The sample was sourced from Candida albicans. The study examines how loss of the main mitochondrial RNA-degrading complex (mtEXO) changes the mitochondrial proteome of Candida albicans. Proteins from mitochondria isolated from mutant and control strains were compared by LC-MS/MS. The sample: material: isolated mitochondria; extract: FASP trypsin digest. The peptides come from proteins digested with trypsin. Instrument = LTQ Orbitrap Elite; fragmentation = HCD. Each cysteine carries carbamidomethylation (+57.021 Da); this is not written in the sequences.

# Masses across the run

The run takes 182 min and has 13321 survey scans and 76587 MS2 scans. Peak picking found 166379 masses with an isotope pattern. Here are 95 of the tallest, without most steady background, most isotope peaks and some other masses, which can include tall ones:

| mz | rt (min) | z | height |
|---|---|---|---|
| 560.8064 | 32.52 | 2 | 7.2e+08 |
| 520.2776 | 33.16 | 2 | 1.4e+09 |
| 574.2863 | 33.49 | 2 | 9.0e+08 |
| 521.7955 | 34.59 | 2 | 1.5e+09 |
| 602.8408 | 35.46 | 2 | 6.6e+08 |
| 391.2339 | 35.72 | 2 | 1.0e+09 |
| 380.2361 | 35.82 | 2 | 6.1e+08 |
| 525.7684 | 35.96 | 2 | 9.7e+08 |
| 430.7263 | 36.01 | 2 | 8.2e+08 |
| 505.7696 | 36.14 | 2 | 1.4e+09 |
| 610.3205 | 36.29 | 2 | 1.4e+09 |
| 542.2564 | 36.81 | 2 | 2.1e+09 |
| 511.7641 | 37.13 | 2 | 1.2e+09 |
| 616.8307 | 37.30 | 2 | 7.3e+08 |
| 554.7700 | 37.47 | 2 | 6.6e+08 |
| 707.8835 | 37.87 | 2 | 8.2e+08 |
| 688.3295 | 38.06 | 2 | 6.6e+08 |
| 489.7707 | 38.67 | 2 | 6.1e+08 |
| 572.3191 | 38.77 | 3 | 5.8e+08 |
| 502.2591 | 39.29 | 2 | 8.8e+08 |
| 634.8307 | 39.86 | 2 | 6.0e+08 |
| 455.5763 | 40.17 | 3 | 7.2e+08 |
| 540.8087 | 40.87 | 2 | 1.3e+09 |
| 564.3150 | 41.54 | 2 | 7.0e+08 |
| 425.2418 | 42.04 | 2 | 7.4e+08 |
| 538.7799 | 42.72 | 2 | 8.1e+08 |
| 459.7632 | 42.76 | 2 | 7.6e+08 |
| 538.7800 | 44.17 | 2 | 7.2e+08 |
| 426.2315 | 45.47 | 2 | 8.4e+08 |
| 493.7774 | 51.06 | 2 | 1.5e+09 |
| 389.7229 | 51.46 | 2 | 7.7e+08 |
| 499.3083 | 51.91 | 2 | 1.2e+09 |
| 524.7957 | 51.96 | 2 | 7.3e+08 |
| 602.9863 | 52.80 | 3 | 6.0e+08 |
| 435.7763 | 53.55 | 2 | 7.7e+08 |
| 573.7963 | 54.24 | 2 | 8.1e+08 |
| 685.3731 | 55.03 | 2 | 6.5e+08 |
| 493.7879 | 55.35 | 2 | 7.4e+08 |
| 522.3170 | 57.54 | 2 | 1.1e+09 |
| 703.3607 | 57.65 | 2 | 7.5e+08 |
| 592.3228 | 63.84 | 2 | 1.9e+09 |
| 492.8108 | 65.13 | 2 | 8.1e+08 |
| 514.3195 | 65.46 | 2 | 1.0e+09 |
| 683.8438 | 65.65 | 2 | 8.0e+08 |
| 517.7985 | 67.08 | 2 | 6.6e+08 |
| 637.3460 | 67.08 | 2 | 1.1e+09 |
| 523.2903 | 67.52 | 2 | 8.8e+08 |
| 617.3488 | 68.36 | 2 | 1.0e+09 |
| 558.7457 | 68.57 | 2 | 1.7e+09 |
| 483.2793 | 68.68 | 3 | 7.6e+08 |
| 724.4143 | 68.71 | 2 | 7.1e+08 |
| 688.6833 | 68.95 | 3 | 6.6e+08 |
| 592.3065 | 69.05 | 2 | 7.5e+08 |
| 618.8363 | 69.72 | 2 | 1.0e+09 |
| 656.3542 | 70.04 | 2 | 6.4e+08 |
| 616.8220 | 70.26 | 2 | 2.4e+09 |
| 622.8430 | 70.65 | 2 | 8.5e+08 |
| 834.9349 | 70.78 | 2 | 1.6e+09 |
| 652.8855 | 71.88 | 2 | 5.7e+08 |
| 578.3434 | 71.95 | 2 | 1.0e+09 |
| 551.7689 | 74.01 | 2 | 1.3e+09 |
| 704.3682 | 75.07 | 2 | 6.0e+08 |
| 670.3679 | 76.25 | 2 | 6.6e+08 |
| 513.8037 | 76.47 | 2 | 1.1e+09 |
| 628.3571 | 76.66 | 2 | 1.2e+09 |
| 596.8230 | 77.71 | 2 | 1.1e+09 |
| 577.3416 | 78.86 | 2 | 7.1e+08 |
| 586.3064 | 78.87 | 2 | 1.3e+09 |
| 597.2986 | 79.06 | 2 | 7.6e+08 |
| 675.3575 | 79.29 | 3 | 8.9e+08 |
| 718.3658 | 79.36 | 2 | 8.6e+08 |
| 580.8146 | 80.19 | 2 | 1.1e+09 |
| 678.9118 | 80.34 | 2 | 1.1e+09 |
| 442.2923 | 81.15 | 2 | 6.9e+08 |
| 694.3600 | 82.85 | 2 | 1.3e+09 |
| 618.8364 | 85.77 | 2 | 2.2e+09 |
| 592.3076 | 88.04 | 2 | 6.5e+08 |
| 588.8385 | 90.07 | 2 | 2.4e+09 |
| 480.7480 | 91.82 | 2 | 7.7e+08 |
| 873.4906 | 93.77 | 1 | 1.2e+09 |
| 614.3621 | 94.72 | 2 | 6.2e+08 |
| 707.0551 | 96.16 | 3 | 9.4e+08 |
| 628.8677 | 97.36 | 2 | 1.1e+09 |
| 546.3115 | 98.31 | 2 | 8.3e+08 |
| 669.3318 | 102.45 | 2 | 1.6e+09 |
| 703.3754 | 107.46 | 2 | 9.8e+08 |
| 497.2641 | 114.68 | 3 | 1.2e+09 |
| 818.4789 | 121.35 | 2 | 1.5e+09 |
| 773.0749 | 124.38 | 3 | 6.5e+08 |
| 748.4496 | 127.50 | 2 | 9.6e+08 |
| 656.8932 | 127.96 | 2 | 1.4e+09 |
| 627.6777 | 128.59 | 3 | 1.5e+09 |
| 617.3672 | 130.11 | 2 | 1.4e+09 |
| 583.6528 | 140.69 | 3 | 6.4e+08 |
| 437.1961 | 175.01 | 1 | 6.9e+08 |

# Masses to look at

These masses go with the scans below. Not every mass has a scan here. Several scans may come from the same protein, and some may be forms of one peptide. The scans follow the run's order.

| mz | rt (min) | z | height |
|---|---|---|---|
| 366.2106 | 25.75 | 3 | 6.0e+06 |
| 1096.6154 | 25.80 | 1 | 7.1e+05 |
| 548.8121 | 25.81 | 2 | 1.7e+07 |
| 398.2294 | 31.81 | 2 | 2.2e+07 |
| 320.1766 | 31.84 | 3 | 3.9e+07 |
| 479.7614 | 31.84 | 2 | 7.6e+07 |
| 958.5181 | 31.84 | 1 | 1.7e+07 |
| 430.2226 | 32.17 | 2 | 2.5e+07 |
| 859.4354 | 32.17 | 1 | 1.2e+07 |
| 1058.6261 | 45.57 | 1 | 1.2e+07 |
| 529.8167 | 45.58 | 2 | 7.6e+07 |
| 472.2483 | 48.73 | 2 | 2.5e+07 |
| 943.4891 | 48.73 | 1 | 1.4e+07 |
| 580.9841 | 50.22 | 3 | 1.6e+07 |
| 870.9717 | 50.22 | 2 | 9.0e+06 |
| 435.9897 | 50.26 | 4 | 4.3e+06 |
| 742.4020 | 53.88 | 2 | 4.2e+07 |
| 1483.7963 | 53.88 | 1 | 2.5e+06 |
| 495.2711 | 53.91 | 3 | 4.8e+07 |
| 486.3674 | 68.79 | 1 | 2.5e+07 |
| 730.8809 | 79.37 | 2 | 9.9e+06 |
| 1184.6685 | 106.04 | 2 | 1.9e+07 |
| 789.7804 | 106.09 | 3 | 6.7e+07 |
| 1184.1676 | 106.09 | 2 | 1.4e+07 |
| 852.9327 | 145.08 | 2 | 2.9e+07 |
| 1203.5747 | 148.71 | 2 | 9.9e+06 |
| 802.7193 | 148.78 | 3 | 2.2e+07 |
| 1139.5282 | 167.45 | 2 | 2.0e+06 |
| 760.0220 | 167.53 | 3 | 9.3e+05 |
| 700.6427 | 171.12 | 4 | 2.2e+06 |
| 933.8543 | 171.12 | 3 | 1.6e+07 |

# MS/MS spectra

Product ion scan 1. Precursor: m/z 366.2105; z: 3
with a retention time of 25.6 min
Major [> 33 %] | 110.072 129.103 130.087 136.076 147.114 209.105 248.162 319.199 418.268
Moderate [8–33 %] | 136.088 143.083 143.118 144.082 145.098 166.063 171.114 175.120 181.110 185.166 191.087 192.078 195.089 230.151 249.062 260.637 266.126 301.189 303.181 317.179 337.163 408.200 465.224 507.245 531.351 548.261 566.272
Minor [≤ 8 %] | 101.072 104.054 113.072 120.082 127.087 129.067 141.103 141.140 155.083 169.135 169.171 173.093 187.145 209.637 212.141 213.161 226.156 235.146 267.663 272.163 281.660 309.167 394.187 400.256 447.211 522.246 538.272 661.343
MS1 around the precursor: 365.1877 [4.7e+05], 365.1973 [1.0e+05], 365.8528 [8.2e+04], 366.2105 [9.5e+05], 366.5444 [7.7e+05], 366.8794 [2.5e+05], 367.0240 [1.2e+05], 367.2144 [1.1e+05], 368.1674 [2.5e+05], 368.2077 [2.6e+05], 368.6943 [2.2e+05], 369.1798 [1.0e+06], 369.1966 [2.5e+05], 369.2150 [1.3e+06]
Annotated peaks: 147.11 (y1+), 129.10 (y1-H2O+), 248.16 (y2+), 319.20 (y3+), 209.11 (b2+), 130.09 (y1-NH3+), 418.27 (y4+), 110.07 (immonium H), 266.13 (b3+), 548.26 (b7-H2O+), 465.22 (b6+), 337.16 (b4+), 230.15 (y2-H2O+), 566.27 (b7+), 171.11 (internal-VA), 408.20 (b5+), 143.08 (internal-AA), 143.12 (internal-VA-CO), 185.17 (internal-IV-CO), 181.11 (a2+), 531.35 (y5+), 301.19 (y3-H2O+), 195.09 (internal-HG), 145.10 (internal-AT-CO), 101.07 (internal-GA-CO), 209.64 (y4++), 661.34 (b8-H2O+), 213.16 (internal-IV), 173.09 (internal-AT), 309.17 (a4+), 400.26 (y4-H2O+), 129.07 (internal-GA), 447.21 (b6-H2O+), 155.08 (internal-AT-H2O), 272.16 (internal-GTI)
Best candidate: AHGAAGTIVATK, confident, 99%
From: Mannose-1-phosphate guanyltransferase (MPG1, O93827)

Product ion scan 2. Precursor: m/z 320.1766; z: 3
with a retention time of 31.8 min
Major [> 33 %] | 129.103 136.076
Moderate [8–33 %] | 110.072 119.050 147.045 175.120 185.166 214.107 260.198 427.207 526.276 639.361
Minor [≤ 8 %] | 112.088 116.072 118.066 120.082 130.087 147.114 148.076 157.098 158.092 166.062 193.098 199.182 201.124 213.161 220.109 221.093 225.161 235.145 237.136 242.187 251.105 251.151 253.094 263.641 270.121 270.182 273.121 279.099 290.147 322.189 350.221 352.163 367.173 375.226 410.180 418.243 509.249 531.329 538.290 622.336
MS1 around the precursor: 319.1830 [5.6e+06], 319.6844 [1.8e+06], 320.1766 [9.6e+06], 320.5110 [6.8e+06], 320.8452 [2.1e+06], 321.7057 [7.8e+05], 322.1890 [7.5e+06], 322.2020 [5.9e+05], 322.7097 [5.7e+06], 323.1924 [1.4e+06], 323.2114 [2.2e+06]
Annotated peaks: 136.08 (immonium Y), 129.10 (internal-GV-CO), 526.28 (y4+), 427.21 (y3+), 175.12 (y1+), 639.36 (y5+), 110.07 (immonium H), 214.11 (y3++), 185.17 (internal-VI-CO), 290.15 (y2+), 157.10 (internal-GV), 263.64 (y4++), 410.18 (y3-NH3+), 270.18 (internal-GVI), 253.09 (internal-HD), 237.14 (internal-VH), 213.16 (internal-VI), 509.25 (y4-NH3+), 158.09 (y1-NH3+), 221.09 (b2+), 622.34 (y5-NH3+), 112.09 (immonium R-NH3), 193.10 (a2+), 273.12 (y2-NH3+), 350.22 (internal-IVH), 352.16 (internal-VHD)
Best candidate: YGVIVHDR, confident, 99%
From: Mannose-1-phosphate guanyltransferase (MPG1, O93827)

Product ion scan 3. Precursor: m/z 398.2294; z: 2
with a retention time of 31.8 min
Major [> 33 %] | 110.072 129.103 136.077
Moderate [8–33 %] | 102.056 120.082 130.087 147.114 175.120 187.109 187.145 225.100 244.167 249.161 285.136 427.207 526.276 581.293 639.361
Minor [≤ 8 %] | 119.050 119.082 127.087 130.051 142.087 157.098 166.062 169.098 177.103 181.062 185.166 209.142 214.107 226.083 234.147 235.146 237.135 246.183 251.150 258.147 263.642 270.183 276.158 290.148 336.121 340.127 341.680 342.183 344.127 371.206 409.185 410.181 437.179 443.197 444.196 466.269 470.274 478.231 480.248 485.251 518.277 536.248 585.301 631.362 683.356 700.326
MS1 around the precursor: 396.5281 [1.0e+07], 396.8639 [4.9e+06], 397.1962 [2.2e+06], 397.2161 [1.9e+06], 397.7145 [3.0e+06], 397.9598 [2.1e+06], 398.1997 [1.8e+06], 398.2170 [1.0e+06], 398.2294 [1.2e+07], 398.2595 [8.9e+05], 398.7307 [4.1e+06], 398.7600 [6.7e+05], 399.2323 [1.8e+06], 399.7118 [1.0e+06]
Against scan 2, this peptide measures about 163.06 Da lighter. The two peak together, so the shorter may have broken off the longer in the ion source. Shared peaks include scan 2's y1+, y2+, y3+, y4+, y4++ and y5+.
Annotated peaks: 129.10 (a2+), 110.07 (immonium H), 526.28 (y4+), 175.12 (y1+), 427.21 (y3+), 639.36 (y5+), 157.10 (b2+), 410.18 (y3-NH3+), 290.15 (y2+), 263.64 (y4++), 270.18 (b3+)
Best candidate: GVIVHDR, confident, 98%
From: Mannose-1-phosphate guanyltransferase (MPG1, O93827)

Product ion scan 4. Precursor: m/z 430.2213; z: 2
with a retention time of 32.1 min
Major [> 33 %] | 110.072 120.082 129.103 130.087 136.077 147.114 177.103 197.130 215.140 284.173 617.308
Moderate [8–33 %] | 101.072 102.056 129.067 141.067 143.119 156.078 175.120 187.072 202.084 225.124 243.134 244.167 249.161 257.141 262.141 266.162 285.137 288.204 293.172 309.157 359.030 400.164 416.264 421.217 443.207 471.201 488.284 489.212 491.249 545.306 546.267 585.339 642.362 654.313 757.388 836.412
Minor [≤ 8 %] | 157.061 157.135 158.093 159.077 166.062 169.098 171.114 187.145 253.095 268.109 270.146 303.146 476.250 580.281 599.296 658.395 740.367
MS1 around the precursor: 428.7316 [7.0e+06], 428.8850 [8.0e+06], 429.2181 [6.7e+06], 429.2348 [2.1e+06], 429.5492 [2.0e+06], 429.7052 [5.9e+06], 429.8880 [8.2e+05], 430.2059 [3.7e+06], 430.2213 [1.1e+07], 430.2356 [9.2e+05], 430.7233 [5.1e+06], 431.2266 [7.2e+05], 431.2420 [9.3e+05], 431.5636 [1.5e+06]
Annotated peaks: 110.07 (immonium H), 120.08 (immonium F), 215.14 (a2+), 129.10 (y1-H2O+), 617.31 (y5+), 147.11 (y1+), 284.17 (y2+), 130.09 (y1-NH3+), 102.06 (a1+), 546.27 (y4+), 266.16 (y2-H2O+), 471.20 (internal-ADFH), 309.16 (y5++), 225.12 (b2-H2O+), 400.16 (internal-DFH), 243.13 (b2+), 421.22 (parent-H2O++), 599.30 (y5-H2O+)
Best candidate: ELADFHK, probable, 85%
From: Mannose-1-phosphate guanyltransferase (MPG1, O93827)

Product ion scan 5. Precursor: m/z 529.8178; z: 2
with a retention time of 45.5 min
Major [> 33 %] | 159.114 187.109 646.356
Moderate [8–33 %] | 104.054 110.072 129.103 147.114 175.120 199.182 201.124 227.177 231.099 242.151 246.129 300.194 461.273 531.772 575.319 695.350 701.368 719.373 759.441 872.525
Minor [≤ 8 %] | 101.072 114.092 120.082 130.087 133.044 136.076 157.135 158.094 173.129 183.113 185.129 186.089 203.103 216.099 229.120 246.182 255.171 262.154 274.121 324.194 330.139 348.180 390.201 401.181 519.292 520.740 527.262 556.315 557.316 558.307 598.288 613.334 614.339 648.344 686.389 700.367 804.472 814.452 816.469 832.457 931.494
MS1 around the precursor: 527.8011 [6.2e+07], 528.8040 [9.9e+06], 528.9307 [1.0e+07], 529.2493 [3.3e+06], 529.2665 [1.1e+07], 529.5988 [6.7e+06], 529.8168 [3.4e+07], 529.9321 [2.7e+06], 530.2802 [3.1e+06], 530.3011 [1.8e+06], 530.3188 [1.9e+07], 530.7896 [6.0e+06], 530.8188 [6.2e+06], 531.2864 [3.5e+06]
Annotated peaks: 159.11 (a2+), 187.11 (b2+), 646.36 (y6+), 759.44 (y7+), 872.53 (y8+), 199.18 (internal-LL-CO), 300.19 (b3+), 129.10 (y1-H2O+), 147.11 (y1+), 575.32 (y5+), 227.18 (internal-LL), 461.27 (y4+), 130.09 (y1-NH3+), 101.07 (immonium Q), 246.18 (y2+), 401.18 (internal-ANSQ), 216.10 (internal-SQ), 186.09 (internal-AN), 185.13 (internal-LA), 157.14 (internal-LA-CO), 158.09 (internal-AN-CO)
Best candidate: SVLLANSQVK, confident, 99%
From: Mannose-1-phosphate guanyltransferase (MPG1, O93827)

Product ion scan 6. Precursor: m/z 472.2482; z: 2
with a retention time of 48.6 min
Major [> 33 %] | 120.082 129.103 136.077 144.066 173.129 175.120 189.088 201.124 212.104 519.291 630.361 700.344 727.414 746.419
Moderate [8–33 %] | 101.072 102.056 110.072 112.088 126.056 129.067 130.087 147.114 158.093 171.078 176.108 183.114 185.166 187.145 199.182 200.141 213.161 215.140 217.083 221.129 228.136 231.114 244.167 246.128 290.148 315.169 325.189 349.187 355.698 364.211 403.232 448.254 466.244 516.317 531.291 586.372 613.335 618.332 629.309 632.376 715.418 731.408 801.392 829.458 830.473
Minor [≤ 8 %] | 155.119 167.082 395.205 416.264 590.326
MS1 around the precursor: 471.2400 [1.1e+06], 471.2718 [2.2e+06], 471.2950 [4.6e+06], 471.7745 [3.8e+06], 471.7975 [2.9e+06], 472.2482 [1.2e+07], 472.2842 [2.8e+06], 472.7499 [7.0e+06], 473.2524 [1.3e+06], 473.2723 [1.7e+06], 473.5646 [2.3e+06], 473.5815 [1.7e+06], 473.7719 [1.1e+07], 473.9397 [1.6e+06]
Annotated peaks: 175.12 (y1+), 727.41 (y6+), 630.36 (y5+), 189.09 (a2+), 364.21 (y6++), 516.32 (y4+), 403.23 (y3+), 290.15 (y2+), 613.34 (y5-NH3+), 325.19 (internal-PNL), 217.08 (b2+), 158.09 (y1-NH3+), 355.70 (y6-NH3++), 112.09 (immonium R-NH3)
Best candidate: DTPNLIDR, confident, 99%
From: Mannose-1-phosphate guanyltransferase (MPG1, O93827)

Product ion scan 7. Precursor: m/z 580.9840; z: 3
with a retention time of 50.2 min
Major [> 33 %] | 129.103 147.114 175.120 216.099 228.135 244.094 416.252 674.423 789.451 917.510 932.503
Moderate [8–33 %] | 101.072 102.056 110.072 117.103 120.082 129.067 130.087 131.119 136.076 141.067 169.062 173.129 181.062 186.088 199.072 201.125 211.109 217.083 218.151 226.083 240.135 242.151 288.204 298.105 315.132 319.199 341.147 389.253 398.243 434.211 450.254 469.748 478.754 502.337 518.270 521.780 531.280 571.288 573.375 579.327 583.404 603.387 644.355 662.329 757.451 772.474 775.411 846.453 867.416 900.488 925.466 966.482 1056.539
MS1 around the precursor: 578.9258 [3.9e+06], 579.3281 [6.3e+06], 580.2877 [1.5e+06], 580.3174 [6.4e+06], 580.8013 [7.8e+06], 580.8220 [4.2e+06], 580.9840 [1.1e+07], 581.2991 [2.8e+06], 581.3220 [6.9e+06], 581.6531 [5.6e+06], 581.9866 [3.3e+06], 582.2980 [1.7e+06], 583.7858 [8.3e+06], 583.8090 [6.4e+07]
Annotated peaks: 416.25 (y4+), 129.10 (y1-H2O+), 147.11 (y1+), 110.07 (immonium H), 102.06 (a1+), 757.45 (y7+), 531.28 (y5+), 130.09 (y1-NH3+), 218.15 (y2+), 136.08 (immonium Y), 240.14 (b2-H2O+), 211.11 (b3++), 434.21 (b8-H2O++), 867.42 (b8-H2O+), 319.20 (y3+), 398.24 (y4-H2O+), 966.48 (b9-H2O+), 201.13 (y2-NH3+)
Best candidate: EKYVHGGNVLIDPTAK, confident, 99%
From: Mannose-1-phosphate guanyltransferase (MPG1, O93827)
Probable second peptide in the scan: ANEAINWTNK/2 at m/z 580.79, with 186.09 (b2+), 315.13 (b3+), 662.33 (y5+), 775.41 (y6+), 846.45 (y7+)

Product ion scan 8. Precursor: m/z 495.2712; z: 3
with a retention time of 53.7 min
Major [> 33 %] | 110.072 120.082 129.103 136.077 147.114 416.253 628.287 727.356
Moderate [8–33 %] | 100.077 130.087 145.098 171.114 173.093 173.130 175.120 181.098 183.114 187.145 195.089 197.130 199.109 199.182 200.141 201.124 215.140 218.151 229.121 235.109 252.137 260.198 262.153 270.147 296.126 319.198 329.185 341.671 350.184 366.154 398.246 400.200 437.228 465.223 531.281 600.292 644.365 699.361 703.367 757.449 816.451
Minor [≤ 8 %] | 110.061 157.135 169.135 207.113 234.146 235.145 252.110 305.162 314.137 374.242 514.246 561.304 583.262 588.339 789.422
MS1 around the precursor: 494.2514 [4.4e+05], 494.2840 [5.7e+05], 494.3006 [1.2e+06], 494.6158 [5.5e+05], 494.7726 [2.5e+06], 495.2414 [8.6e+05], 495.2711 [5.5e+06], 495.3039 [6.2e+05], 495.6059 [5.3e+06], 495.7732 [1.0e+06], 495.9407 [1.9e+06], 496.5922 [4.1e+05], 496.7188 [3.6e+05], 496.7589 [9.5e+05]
Relative to scan 7, this peptide measures about 257.14 Da lighter. The peaks in common include scan 7's y1+, y2+, y3+, y4+, y5+ and y7+.
Annotated peaks: 416.25 (y4+), 129.10 (y1-H2O+), 628.29 (b6+), 110.07 (immonium H), 136.08 (immonium Y), 727.36 (b7+), 147.11 (y1+), 644.37 (y6+), 218.15 (y2+), 531.28 (y5+), 130.09 (y1-NH3+), 400.20 (b3+), 201.12 (y2-NH3+), 366.15 (internal-HGGN), 699.36 (a7+), 319.20 (y3+), 398.25 (y4-H2O+), 252.14 (internal-PTA-H2O), 181.10 (internal-PT-H2O), 199.11 (internal-PT), 195.09 (internal-HG), 757.45 (y7+), 171.11 (internal-PT-CO), 200.14 (y2-H2O+), 270.15 (internal-PTA), 600.29 (a6+), 296.13 (internal-DPT-H2O), 229.12 (internal-ID), 514.25 (b5+), 235.15 (a2+), 314.14 (internal-DPT), 252.11 (internal-HGG)
Best candidate: YVHGGNVLIDPTAK, confident, 99%
From: Mannose-1-phosphate guanyltransferase (MPG1, O93827)
Probable second peptide in the scan: ATLDDVNIK/2 at m/z 494.77, with 173.09 (b2+), 260.20 (y2+), 374.24 (y3+), 588.34 (y5+), 703.37 (y6+), 816.45 (y7+)

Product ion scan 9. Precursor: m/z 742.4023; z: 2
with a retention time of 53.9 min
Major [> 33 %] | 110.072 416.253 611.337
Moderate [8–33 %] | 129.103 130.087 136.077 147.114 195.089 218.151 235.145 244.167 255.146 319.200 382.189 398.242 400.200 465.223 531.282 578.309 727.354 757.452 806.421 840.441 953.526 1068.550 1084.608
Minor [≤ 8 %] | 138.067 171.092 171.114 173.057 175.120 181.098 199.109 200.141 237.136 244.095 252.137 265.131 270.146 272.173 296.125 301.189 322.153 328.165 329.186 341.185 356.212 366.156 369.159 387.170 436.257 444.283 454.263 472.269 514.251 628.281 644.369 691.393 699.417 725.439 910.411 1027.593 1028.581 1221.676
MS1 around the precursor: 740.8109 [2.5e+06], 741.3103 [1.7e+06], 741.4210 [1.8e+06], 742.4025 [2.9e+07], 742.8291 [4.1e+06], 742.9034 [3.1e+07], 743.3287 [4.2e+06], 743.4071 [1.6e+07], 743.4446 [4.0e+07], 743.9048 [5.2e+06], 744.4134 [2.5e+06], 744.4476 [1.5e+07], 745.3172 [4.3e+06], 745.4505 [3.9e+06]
Same neutral mass as scan 8, at another charge and at about the same time. The peaks in common include scan 8's b7+, y1+, y2+, y3+, y4+, y5+, y6+ and y7+.
Annotated peaks: 416.25 (y4+), 110.07 (immonium H), 611.34 (y12++), 400.20 (b3+), 218.15 (y2+), 1084.61 (y11+), 147.11 (y1+), 1068.55 (b10+), 136.08 (immonium Y), 129.10 (y1-H2O+), 235.15 (a2+), 531.28 (y5+), 398.24 (y4-H2O+), 195.09 (internal-HG), 727.35 (b7+), 840.44 (b8+), 130.09 (y1-NH3+), 319.20 (y3+), 382.19 (b3-H2O+), 953.53 (b9+), 757.45 (y7+), 252.14 (internal-PTA-H2O), 181.10 (internal-PT-H2O), 1027.59 (y10+), 1221.68 (y12+), 200.14 (y2-H2O+), 270.15 (internal-PTA), 644.37 (y6+), 366.16 (internal-HGGN), 237.14 (internal-VH), 199.11 (internal-PT), 301.19 (y3-H2O+), 171.11 (internal-PT-CO), 328.17 (internal-GGNV)
Best candidate: YVHGGNVLIDPTAK, confident, 99%
From: Mannose-1-phosphate guanyltransferase (MPG1, O93827)

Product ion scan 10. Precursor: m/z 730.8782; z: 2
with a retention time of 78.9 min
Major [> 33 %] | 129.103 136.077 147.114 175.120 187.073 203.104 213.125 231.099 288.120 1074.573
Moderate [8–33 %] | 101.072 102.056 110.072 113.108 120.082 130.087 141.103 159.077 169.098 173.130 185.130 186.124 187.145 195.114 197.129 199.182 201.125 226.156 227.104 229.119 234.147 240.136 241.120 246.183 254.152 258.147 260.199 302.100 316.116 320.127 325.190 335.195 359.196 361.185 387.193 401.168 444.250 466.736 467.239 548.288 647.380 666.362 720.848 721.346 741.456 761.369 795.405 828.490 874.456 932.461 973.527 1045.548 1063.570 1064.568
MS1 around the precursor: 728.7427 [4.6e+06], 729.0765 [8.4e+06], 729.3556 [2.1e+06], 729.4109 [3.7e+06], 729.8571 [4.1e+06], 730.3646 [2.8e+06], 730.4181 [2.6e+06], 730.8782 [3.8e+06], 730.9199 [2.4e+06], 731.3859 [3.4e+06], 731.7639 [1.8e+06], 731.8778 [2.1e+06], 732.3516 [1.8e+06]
Annotated peaks: 129.10 (y1-H2O+), 147.11 (y1+), 288.12 (b3+), 231.10 (b2+), 203.10 (a2+), 1074.57 (y10+), 874.46 (y8+), 130.09 (y1-NH3+), 761.37 (y7+), 246.18 (y2+), 102.06 (immonium E), 359.20 (a4+), 258.15 (internal-GVT), 387.19 (b4+), 401.17 (internal-LGDD), 240.14 (internal-GVT-H2O), 973.53 (y9+)
Best candidate: TEGVTVLGDDVEVK, confident, 99%
From: Mannose-1-phosphate guanyltransferase (MPG1, O93827)

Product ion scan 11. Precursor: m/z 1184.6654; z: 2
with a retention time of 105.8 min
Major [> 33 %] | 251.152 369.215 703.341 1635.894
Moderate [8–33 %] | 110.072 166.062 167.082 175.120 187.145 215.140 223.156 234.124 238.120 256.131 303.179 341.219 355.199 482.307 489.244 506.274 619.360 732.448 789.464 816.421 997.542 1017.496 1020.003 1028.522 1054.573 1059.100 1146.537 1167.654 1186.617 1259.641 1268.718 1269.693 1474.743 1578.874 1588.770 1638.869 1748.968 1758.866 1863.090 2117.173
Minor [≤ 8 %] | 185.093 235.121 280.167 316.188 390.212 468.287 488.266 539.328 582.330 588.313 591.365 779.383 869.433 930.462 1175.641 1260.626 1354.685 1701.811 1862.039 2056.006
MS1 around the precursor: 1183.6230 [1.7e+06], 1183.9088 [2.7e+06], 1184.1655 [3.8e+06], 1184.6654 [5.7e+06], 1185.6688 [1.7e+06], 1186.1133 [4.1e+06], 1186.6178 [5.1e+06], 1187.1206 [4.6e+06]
Annotated peaks: 1635.89 (y17+), 251.15 (b2+), 369.22 (internal-PSAL), 1054.57 (y11+), 110.07 (immonium H), 619.36 (b6+), 1578.87 (y16+), 256.13 (internal-PSA), 732.45 (b7+), 1059.10 (y22++), 1268.72 (y13+), 1748.97 (y18+), 2117.17 (y22+), 175.12 (y1+), 489.24 (y5+), 215.14 (internal-TI), 187.15 (internal-TI-CO), 1167.65 (y12+), 223.16 (a2+), 167.08 (internal-PS-H2O), 789.46 (b8+), 506.27 (b5+), 303.18 (y3+), 238.12 (internal-PSA-H2O), 997.54 (y10+), 185.09 (internal-PS), 588.31 (y6+), 591.37 (a6+), 488.27 (b5-H2O+), 582.33 (internal-PNVTIG), 1862.04 (y19+), 235.12 (internal-HP), 1175.64 (parent-NH3++)
Best candidate: IHPSALIGPNVTIGPNVVVGEGAR via the M+1 peak, confident, 99%
From: Mannose-1-phosphate guanyltransferase (MPG1, O93827)

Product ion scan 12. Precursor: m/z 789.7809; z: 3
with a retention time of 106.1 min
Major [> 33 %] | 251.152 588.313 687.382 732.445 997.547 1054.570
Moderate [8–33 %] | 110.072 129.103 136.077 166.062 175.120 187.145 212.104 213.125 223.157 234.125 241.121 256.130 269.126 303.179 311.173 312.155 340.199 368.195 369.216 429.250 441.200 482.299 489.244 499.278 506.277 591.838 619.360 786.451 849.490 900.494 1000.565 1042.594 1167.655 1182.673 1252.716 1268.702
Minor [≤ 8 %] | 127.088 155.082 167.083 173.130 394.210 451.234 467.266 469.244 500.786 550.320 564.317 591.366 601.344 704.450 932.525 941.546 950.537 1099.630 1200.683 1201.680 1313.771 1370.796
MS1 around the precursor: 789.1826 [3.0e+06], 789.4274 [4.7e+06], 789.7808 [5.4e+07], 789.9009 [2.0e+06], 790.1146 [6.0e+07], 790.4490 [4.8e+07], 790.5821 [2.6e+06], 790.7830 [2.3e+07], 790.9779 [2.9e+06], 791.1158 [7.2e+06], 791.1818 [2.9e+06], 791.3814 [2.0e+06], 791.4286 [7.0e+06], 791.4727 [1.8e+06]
Annotated peaks: 1054.57 (y11+), 251.15 (b2+), 997.55 (y10+), 687.38 (y7+), 732.45 (b7+), 588.31 (y6+), 212.10 (internal-PN), 1167.66 (y12+), 489.24 (y5+), 619.36 (b6+), 269.13 (internal-GPN), 1268.70 (y13+), 369.22 (internal-PSAL), 110.07 (immonium H), 311.17 (internal-PNV), 368.20 (internal-GPNV), 1000.57 (b10+), 303.18 (y3+), 786.45 (y8+), 1182.67 (b12-H2O+), 223.16 (a2+), 482.30 (internal-PSALI), 591.84 (b12-H2O++), 499.28 (y10++), 506.28 (b5+), 175.12 (y1+), 256.13 (internal-PSA), 900.49 (y9+), 127.09 (internal-GP-CO), 1099.63 (b11+), 500.79 (b10++), 1313.77 (b13+), 550.32 (b11++), 155.08 (internal-GP), 1370.80 (b14+), 1201.68 (b12+ M+1), 1200.68 (b12+), 601.34 (b6-H2O+), 704.45 (a7+), 591.37 (a6+)
Best candidate: IHPSALIGPNVTIGPNVVVGEGAR, confident, 99%
From: Mannose-1-phosphate guanyltransferase (MPG1, O93827)

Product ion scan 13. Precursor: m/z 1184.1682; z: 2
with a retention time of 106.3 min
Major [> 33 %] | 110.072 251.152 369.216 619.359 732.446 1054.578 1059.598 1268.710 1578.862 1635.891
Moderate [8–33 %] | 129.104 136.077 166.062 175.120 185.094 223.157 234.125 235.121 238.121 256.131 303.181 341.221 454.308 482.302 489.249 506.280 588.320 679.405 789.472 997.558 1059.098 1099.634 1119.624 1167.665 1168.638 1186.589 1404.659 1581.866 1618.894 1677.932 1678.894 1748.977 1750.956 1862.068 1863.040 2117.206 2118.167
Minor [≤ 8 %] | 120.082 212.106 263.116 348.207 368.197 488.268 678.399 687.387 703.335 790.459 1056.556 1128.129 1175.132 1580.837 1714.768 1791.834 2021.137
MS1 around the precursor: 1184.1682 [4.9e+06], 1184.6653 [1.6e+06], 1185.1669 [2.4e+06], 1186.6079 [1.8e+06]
The same neutral mass as scan 12, in a different charge state and at about the same time. Recurring here: that scan's y3+, y5+, y6+, y7+, y10+, y11+, y12+ and y13+.
Annotated peaks: 1635.89 (y17+), 251.15 (b2+), 619.36 (b6+), 369.22 (internal-PSAL), 1059.60 (y22++ M+1), 1578.86 (y16+), 1054.58 (y11+), 1268.71 (y13+), 110.07 (immonium H), 732.45 (b7+), 482.30 (internal-PSALI), 1748.98 (y18+), 256.13 (internal-PSA), 1059.10 (y22++), 175.12 (y1+), 1167.67 (y12+), 2117.21 (y22+), 303.18 (y3+), 489.25 (y5+), 789.47 (b8+), 997.56 (y10+), 238.12 (internal-PSA-H2O), 506.28 (b5+), 588.32 (y6+), 1099.63 (b11+), 1862.07 (y19+), 235.12 (internal-HP), 223.16 (a2+), 185.09 (internal-PS), 1581.87 (b16+), 1618.89 (y17-NH3+), 212.11 (internal-PN), 348.21 (b3+), 368.20 (internal-GPNV), 687.39 (y7+), 488.27 (b5-H2O+)
Best candidate: IHPSALIGPNVTIGPNVVVGEGAR, confident, 99%
From: Mannose-1-phosphate guanyltransferase (MPG1, O93827)

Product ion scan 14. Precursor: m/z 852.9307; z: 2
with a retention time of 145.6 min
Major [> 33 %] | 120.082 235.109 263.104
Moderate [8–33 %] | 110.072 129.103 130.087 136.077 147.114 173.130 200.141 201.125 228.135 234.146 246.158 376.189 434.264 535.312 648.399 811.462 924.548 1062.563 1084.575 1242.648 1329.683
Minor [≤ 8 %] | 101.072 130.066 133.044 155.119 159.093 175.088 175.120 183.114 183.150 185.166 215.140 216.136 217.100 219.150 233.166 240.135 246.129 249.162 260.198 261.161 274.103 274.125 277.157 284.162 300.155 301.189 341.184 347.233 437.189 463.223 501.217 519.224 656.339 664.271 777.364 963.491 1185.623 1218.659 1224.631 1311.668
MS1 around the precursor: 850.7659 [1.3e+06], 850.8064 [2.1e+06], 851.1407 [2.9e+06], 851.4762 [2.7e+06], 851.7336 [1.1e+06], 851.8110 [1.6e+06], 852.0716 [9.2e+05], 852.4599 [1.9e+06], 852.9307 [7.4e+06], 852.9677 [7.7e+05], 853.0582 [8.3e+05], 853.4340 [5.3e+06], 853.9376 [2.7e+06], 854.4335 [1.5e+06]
Annotated peaks: 235.11 (a2+), 263.10 (b2+), 120.08 (immonium F), 1329.68 (y12+), 136.08 (immonium Y), 535.31 (y5+), 201.13 (internal-LS), 234.15 (y2+), 129.10 (y1-H2O+), 811.46 (y7+), 1242.65 (y11+), 648.40 (y6+), 147.11 (y1+), 434.26 (y4+), 376.19 (b3+), 1084.58 (y9+), 924.55 (y8+), 130.09 (y1-NH3+), 173.13 (internal-LS-CO), 183.11 (internal-LS-H2O), 1185.62 (y10+), 437.19 (internal-CLY), 347.23 (y3+), 233.17 (internal-FL-CO), 133.04 (immonium C(cam)), 1311.67 (y12-H2O+), 274.13 (internal-CL), 277.16 (internal-LY), 246.13 (internal-CL-CO), 463.22 (b4+), 249.16 (internal-LY-CO), 215.14 (internal-LT), 656.34 (y12-H2O++), 261.16 (internal-FL), 216.14 (y2-H2O+), 1224.63 (y11-H2O+)
Best candidate: DFLSGTCLYLTSLSK, confident, 99%
From: Mannose-1-phosphate guanyltransferase (MPG1, O93827)

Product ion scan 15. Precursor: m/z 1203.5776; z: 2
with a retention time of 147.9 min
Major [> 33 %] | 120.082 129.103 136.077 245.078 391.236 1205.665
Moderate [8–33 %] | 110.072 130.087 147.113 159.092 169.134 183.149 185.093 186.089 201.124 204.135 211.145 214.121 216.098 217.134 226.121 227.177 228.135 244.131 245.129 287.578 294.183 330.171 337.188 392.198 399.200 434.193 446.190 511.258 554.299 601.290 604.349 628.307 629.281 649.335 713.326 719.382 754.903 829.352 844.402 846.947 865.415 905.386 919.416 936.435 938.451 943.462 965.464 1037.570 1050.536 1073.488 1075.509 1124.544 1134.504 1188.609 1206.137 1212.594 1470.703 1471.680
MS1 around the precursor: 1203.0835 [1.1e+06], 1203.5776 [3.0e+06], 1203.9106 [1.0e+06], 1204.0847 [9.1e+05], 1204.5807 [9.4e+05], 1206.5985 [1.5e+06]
Annotated peaks: 129.10 (y1-H2O+), 391.24 (y3+), 120.08 (immonium F), 136.08 (immonium Y), 554.30 (y4+), 147.11 (y1+), 1470.70 (y12+), 130.09 (y1-NH3+), 244.13 (b2+), 829.35 (y6+), 392.20 (internal-PFF), 919.42 (b8-NH3+), 1073.49 (y18-NH3++), 446.19 (b4+), 226.12 (b2-H2O+), 294.18 (y2+), 604.35 (internal-PFFVL)
Best candidate: KDDSPFFVLNSDVICDYPFK, probable, 90%
From: Mannose-1-phosphate guanyltransferase (MPG1, O93827)

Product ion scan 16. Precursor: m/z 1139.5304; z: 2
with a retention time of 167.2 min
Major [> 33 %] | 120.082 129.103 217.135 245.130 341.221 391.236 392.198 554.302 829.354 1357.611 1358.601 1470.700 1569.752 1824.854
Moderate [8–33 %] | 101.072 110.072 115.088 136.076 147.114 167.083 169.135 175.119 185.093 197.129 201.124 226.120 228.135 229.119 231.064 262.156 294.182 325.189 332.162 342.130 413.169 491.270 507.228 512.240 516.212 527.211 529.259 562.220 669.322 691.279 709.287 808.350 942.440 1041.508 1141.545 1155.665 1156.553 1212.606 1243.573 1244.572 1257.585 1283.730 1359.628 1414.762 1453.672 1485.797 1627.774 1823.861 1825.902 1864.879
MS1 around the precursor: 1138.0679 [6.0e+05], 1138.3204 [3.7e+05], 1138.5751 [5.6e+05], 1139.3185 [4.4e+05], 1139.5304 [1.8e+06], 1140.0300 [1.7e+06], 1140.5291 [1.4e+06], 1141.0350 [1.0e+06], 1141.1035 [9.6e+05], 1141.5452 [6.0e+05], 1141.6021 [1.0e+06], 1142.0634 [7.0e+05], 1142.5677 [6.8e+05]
Relative to scan 15, this peptide measures about 128.09 Da lighter. Recurring here: scan 15's y1+, y2+, y3+, y4+, y6+ and y12+.
Annotated peaks: 391.24 (y3+), 120.08 (immonium F), 1470.70 (y12+), 392.20 (internal-PFF), 829.35 (y6+), 554.30 (y4+), 129.10 (y1-H2O+), 1357.61 (y11+), 1569.75 (y13+), 147.11 (y1+), 691.28 (b6-H2O+), 1244.57 (y10+ M+1), 1243.57 (y10+), 491.27 (internal-PFFV), 562.22 (b5+), 1156.55 (y9+), 136.08 (immonium Y), 231.06 (b2+), 942.44 (y7+), 808.35 (b7+), 709.29 (b6+), 669.32 (y5+), 294.18 (y2+), 1453.67 (y12-NH3+), 332.16 (internal-SPF), 1041.51 (y8+)
Best candidate: DDSPFFVLNSDVICDYPFK, confident, 99%
From: Mannose-1-phosphate guanyltransferase (MPG1, O93827)

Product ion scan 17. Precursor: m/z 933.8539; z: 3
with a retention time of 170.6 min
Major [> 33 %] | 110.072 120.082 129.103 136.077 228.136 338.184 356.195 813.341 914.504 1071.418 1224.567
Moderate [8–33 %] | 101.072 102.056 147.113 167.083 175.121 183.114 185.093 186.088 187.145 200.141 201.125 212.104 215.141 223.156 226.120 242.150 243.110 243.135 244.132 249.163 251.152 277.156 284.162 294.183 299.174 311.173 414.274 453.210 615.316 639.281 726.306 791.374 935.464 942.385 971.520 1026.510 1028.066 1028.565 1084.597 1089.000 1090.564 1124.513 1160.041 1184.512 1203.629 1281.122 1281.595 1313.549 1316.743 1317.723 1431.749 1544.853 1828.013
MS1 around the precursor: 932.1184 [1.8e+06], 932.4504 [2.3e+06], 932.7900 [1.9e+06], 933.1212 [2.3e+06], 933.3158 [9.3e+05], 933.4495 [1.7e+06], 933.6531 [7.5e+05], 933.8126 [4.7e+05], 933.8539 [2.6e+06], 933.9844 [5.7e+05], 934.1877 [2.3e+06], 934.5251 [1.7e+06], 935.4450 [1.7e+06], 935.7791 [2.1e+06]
Annotated peaks: 338.18 (b4-H2O+), 228.14 (b2+), 136.08 (immonium Y), 914.50 (y16++), 129.10 (y1-H2O+), 356.20 (b4+), 243.11 (internal-NAG), 1828.01 (y16+), 971.52 (y17++), 1028.57 (y18++ M+1), 242.15 (internal-AGL), 1431.75 (y12+), 1544.85 (y13+), 147.11 (y1+), 200.14 (a2+), 1316.74 (y11+), 1090.56 (y9+), 102.06 (immonium E), 1084.60 (y19++), 1028.07 (y18++), 284.16 (internal-PSV), 1203.63 (y10+), 299.17 (b3+), 615.32 (b6-NH3+)
Best candidate: INAGLYILNPSVIDLIEMRPTSIEK, confident, 99%
From: Mannose-1-phosphate guanyltransferase (MPG1, O93827)

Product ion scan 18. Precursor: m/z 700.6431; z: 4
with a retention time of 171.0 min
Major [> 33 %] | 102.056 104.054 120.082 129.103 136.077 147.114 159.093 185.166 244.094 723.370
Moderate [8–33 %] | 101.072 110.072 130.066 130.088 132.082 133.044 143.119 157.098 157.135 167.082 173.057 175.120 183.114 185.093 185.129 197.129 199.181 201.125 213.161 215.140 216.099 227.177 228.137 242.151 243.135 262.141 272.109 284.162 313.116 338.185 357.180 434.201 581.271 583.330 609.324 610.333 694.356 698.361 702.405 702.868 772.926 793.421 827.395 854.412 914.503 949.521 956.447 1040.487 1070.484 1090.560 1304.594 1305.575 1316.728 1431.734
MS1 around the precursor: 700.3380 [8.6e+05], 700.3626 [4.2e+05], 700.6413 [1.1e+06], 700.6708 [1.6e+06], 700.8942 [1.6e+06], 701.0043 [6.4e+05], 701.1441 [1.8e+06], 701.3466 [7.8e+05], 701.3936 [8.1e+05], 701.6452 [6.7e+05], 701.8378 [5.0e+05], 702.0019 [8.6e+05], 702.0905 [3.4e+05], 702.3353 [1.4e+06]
Same neutral mass as scan 17, at another charge and at about the same time. The peaks in common include scan 17's b2+, y1+, y9+, y11+ and y16++.
Annotated peaks: 136.08 (immonium Y), 104.05 (immonium M), 129.10 (y1-H2O+), 102.06 (immonium E), 147.11 (y1+), 914.50 (y16++), 338.19 (b4-H2O+), 228.14 (b2+), 130.09 (y1-NH3+), 284.16 (internal-PSV), 242.15 (internal-AGL), 772.93 (y13++), 1090.56 (y9+), 1316.73 (y11+)
Best candidate: INAGLYILNPSVIDLIEMRPTSIEK, probable, 90%
From: Mannose-1-phosphate guanyltransferase (MPG1, O93827)
Probable second peptide in the scan: LVNELETMEWMNSFLDK/3 at m/z 700.34, with 213.16 (b2+), 262.14 (y2+), 609.32 (y5+), 723.37 (y6+), 854.41 (y7+), 1040.49 (y8+)

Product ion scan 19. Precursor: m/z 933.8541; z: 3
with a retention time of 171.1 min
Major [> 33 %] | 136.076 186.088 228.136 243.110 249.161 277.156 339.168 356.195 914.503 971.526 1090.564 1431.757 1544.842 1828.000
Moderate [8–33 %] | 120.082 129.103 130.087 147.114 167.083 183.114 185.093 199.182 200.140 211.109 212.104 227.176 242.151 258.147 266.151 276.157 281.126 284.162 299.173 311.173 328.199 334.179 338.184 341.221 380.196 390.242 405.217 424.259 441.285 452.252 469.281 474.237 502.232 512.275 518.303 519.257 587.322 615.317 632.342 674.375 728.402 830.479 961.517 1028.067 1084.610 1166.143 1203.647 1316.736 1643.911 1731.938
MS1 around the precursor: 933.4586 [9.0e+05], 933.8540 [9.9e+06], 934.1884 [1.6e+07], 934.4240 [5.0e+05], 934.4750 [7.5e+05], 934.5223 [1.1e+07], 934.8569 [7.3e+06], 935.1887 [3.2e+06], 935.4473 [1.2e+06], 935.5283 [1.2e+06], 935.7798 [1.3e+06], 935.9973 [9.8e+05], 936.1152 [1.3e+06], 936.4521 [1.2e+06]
Same precursor as scan 17. The peaks in common include scan 17's y11+, y12+, y13+, y16+, y16++, y17++, y18++ and y19++.
Annotated peaks: 228.14 (b2+), 914.50 (y16++), 136.08 (immonium Y), 356.20 (b4+), 243.11 (internal-NAG), 186.09 (internal-NA), 249.16 (internal-LY-CO), 277.16 (internal-LY), 1544.84 (y13+), 1828.00 (y16+), 1431.76 (y12+), 339.17 (b4-NH3+), 1090.56 (y9+), 971.53 (y17++), 1028.07 (y18++), 1203.65 (y10+), 242.15 (internal-AGL), 1316.74 (y11+), 615.32 (b6-NH3+), 961.52 (y8+), 299.17 (b3+), 334.18 (internal-GLY), 284.16 (internal-PSV), 266.15 (internal-PSV-H2O), 129.10 (y1-H2O+), 338.18 (b4-H2O+), 674.38 (y6+), 512.28 (internal-PSVID), 211.11 (b2-NH3+), 441.29 (a5+), 1166.14 (y20++), 632.34 (b6+), 328.20 (a4+), 185.09 (internal-PS), 200.14 (a2+), 147.11 (y1+), 1084.61 (y19++), 390.24 (internal-LYI), 212.10 (internal-NP), 167.08 (internal-PS-H2O), 452.25 (b5-NH3+), 258.15 (y2-H2O+), 469.28 (b5+), 405.22 (internal-AGLY), 830.48 (y7+), 728.40 (b7-NH3+), 227.18 (internal-IL), 341.22 (internal-ILN), 276.16 (y2+), 199.18 (internal-IL-CO), 130.09 (y1-NH3+), 1643.91 (y14+)
Best candidate: INAGLYILNPSVIDLIEMRPTSIEK, confident, 99%
From: Mannose-1-phosphate guanyltransferase (MPG1, O93827)

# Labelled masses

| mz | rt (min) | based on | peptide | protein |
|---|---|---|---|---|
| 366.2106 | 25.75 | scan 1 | AHGAAGTIVATK | MPG1 |
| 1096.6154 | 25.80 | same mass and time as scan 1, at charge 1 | AHGAAGTIVATK | MPG1 |
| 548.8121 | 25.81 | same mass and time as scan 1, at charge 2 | AHGAAGTIVATK | MPG1 |
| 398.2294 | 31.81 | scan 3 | GVIVHDR | MPG1 |
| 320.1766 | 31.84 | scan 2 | YGVIVHDR | MPG1 |
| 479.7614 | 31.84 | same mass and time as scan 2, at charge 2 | YGVIVHDR | MPG1 |
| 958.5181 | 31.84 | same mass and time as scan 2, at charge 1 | YGVIVHDR | MPG1 |
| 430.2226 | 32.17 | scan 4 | ELADFHK | MPG1 |
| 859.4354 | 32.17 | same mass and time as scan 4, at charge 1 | ELADFHK | MPG1 |
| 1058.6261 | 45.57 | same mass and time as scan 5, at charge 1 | SVLLANSQVK | MPG1 |
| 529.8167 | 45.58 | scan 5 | SVLLANSQVK | MPG1 |
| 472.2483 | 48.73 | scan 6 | DTPNLIDR | MPG1 |
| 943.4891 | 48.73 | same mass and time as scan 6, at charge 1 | DTPNLIDR | MPG1 |
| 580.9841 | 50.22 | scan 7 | EKYVHGGNVLIDPTAK | MPG1 |
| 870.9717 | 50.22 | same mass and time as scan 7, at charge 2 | EKYVHGGNVLIDPTAK | MPG1 |
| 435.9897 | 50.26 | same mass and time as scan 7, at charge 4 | EKYVHGGNVLIDPTAK | MPG1 |
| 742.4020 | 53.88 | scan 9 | YVHGGNVLIDPTAK | MPG1 |
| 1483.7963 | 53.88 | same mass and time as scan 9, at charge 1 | YVHGGNVLIDPTAK | MPG1 |
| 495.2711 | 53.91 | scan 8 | YVHGGNVLIDPTAK | MPG1 |
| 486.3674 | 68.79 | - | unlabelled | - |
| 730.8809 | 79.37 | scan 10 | TEGVTVLGDDVEVK | MPG1 |
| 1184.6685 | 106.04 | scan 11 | IHPSALIGPNVTIGPNVVVGEGAR via the M+1 peak | MPG1 |
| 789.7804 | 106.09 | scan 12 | IHPSALIGPNVTIGPNVVVGEGAR | MPG1 |
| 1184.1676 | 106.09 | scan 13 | IHPSALIGPNVTIGPNVVVGEGAR | MPG1 |
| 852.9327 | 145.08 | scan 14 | DFLSGTCLYLTSLSK | MPG1 |
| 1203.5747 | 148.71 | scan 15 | KDDSPFFVLNSDVICDYPFK | MPG1 |
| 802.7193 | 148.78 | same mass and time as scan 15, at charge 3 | KDDSPFFVLNSDVICDYPFK | MPG1 |
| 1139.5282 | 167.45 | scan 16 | DDSPFFVLNSDVICDYPFK | MPG1 |
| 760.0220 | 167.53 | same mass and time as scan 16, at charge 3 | DDSPFFVLNSDVICDYPFK | MPG1 |
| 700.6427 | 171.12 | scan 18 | INAGLYILNPSVIDLIEMRPTSIEK | MPG1 |
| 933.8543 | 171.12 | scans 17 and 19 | INAGLYILNPSVIDLIEMRPTSIEK | MPG1 |

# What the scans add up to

- Scans 1, 2, 3, 4, 5, 6, 7, 8, 9, 10, 11, 12, 13, 14, 15, 16, 17, 18 and 19: 14 peptides of Mannose-1-phosphate guanyltransferase (MPG1, O93827). These scans cover residues 99-137, 144-159, 172-196, 225-239, 248-287, 291-300 and 322-335 of its 362 residues.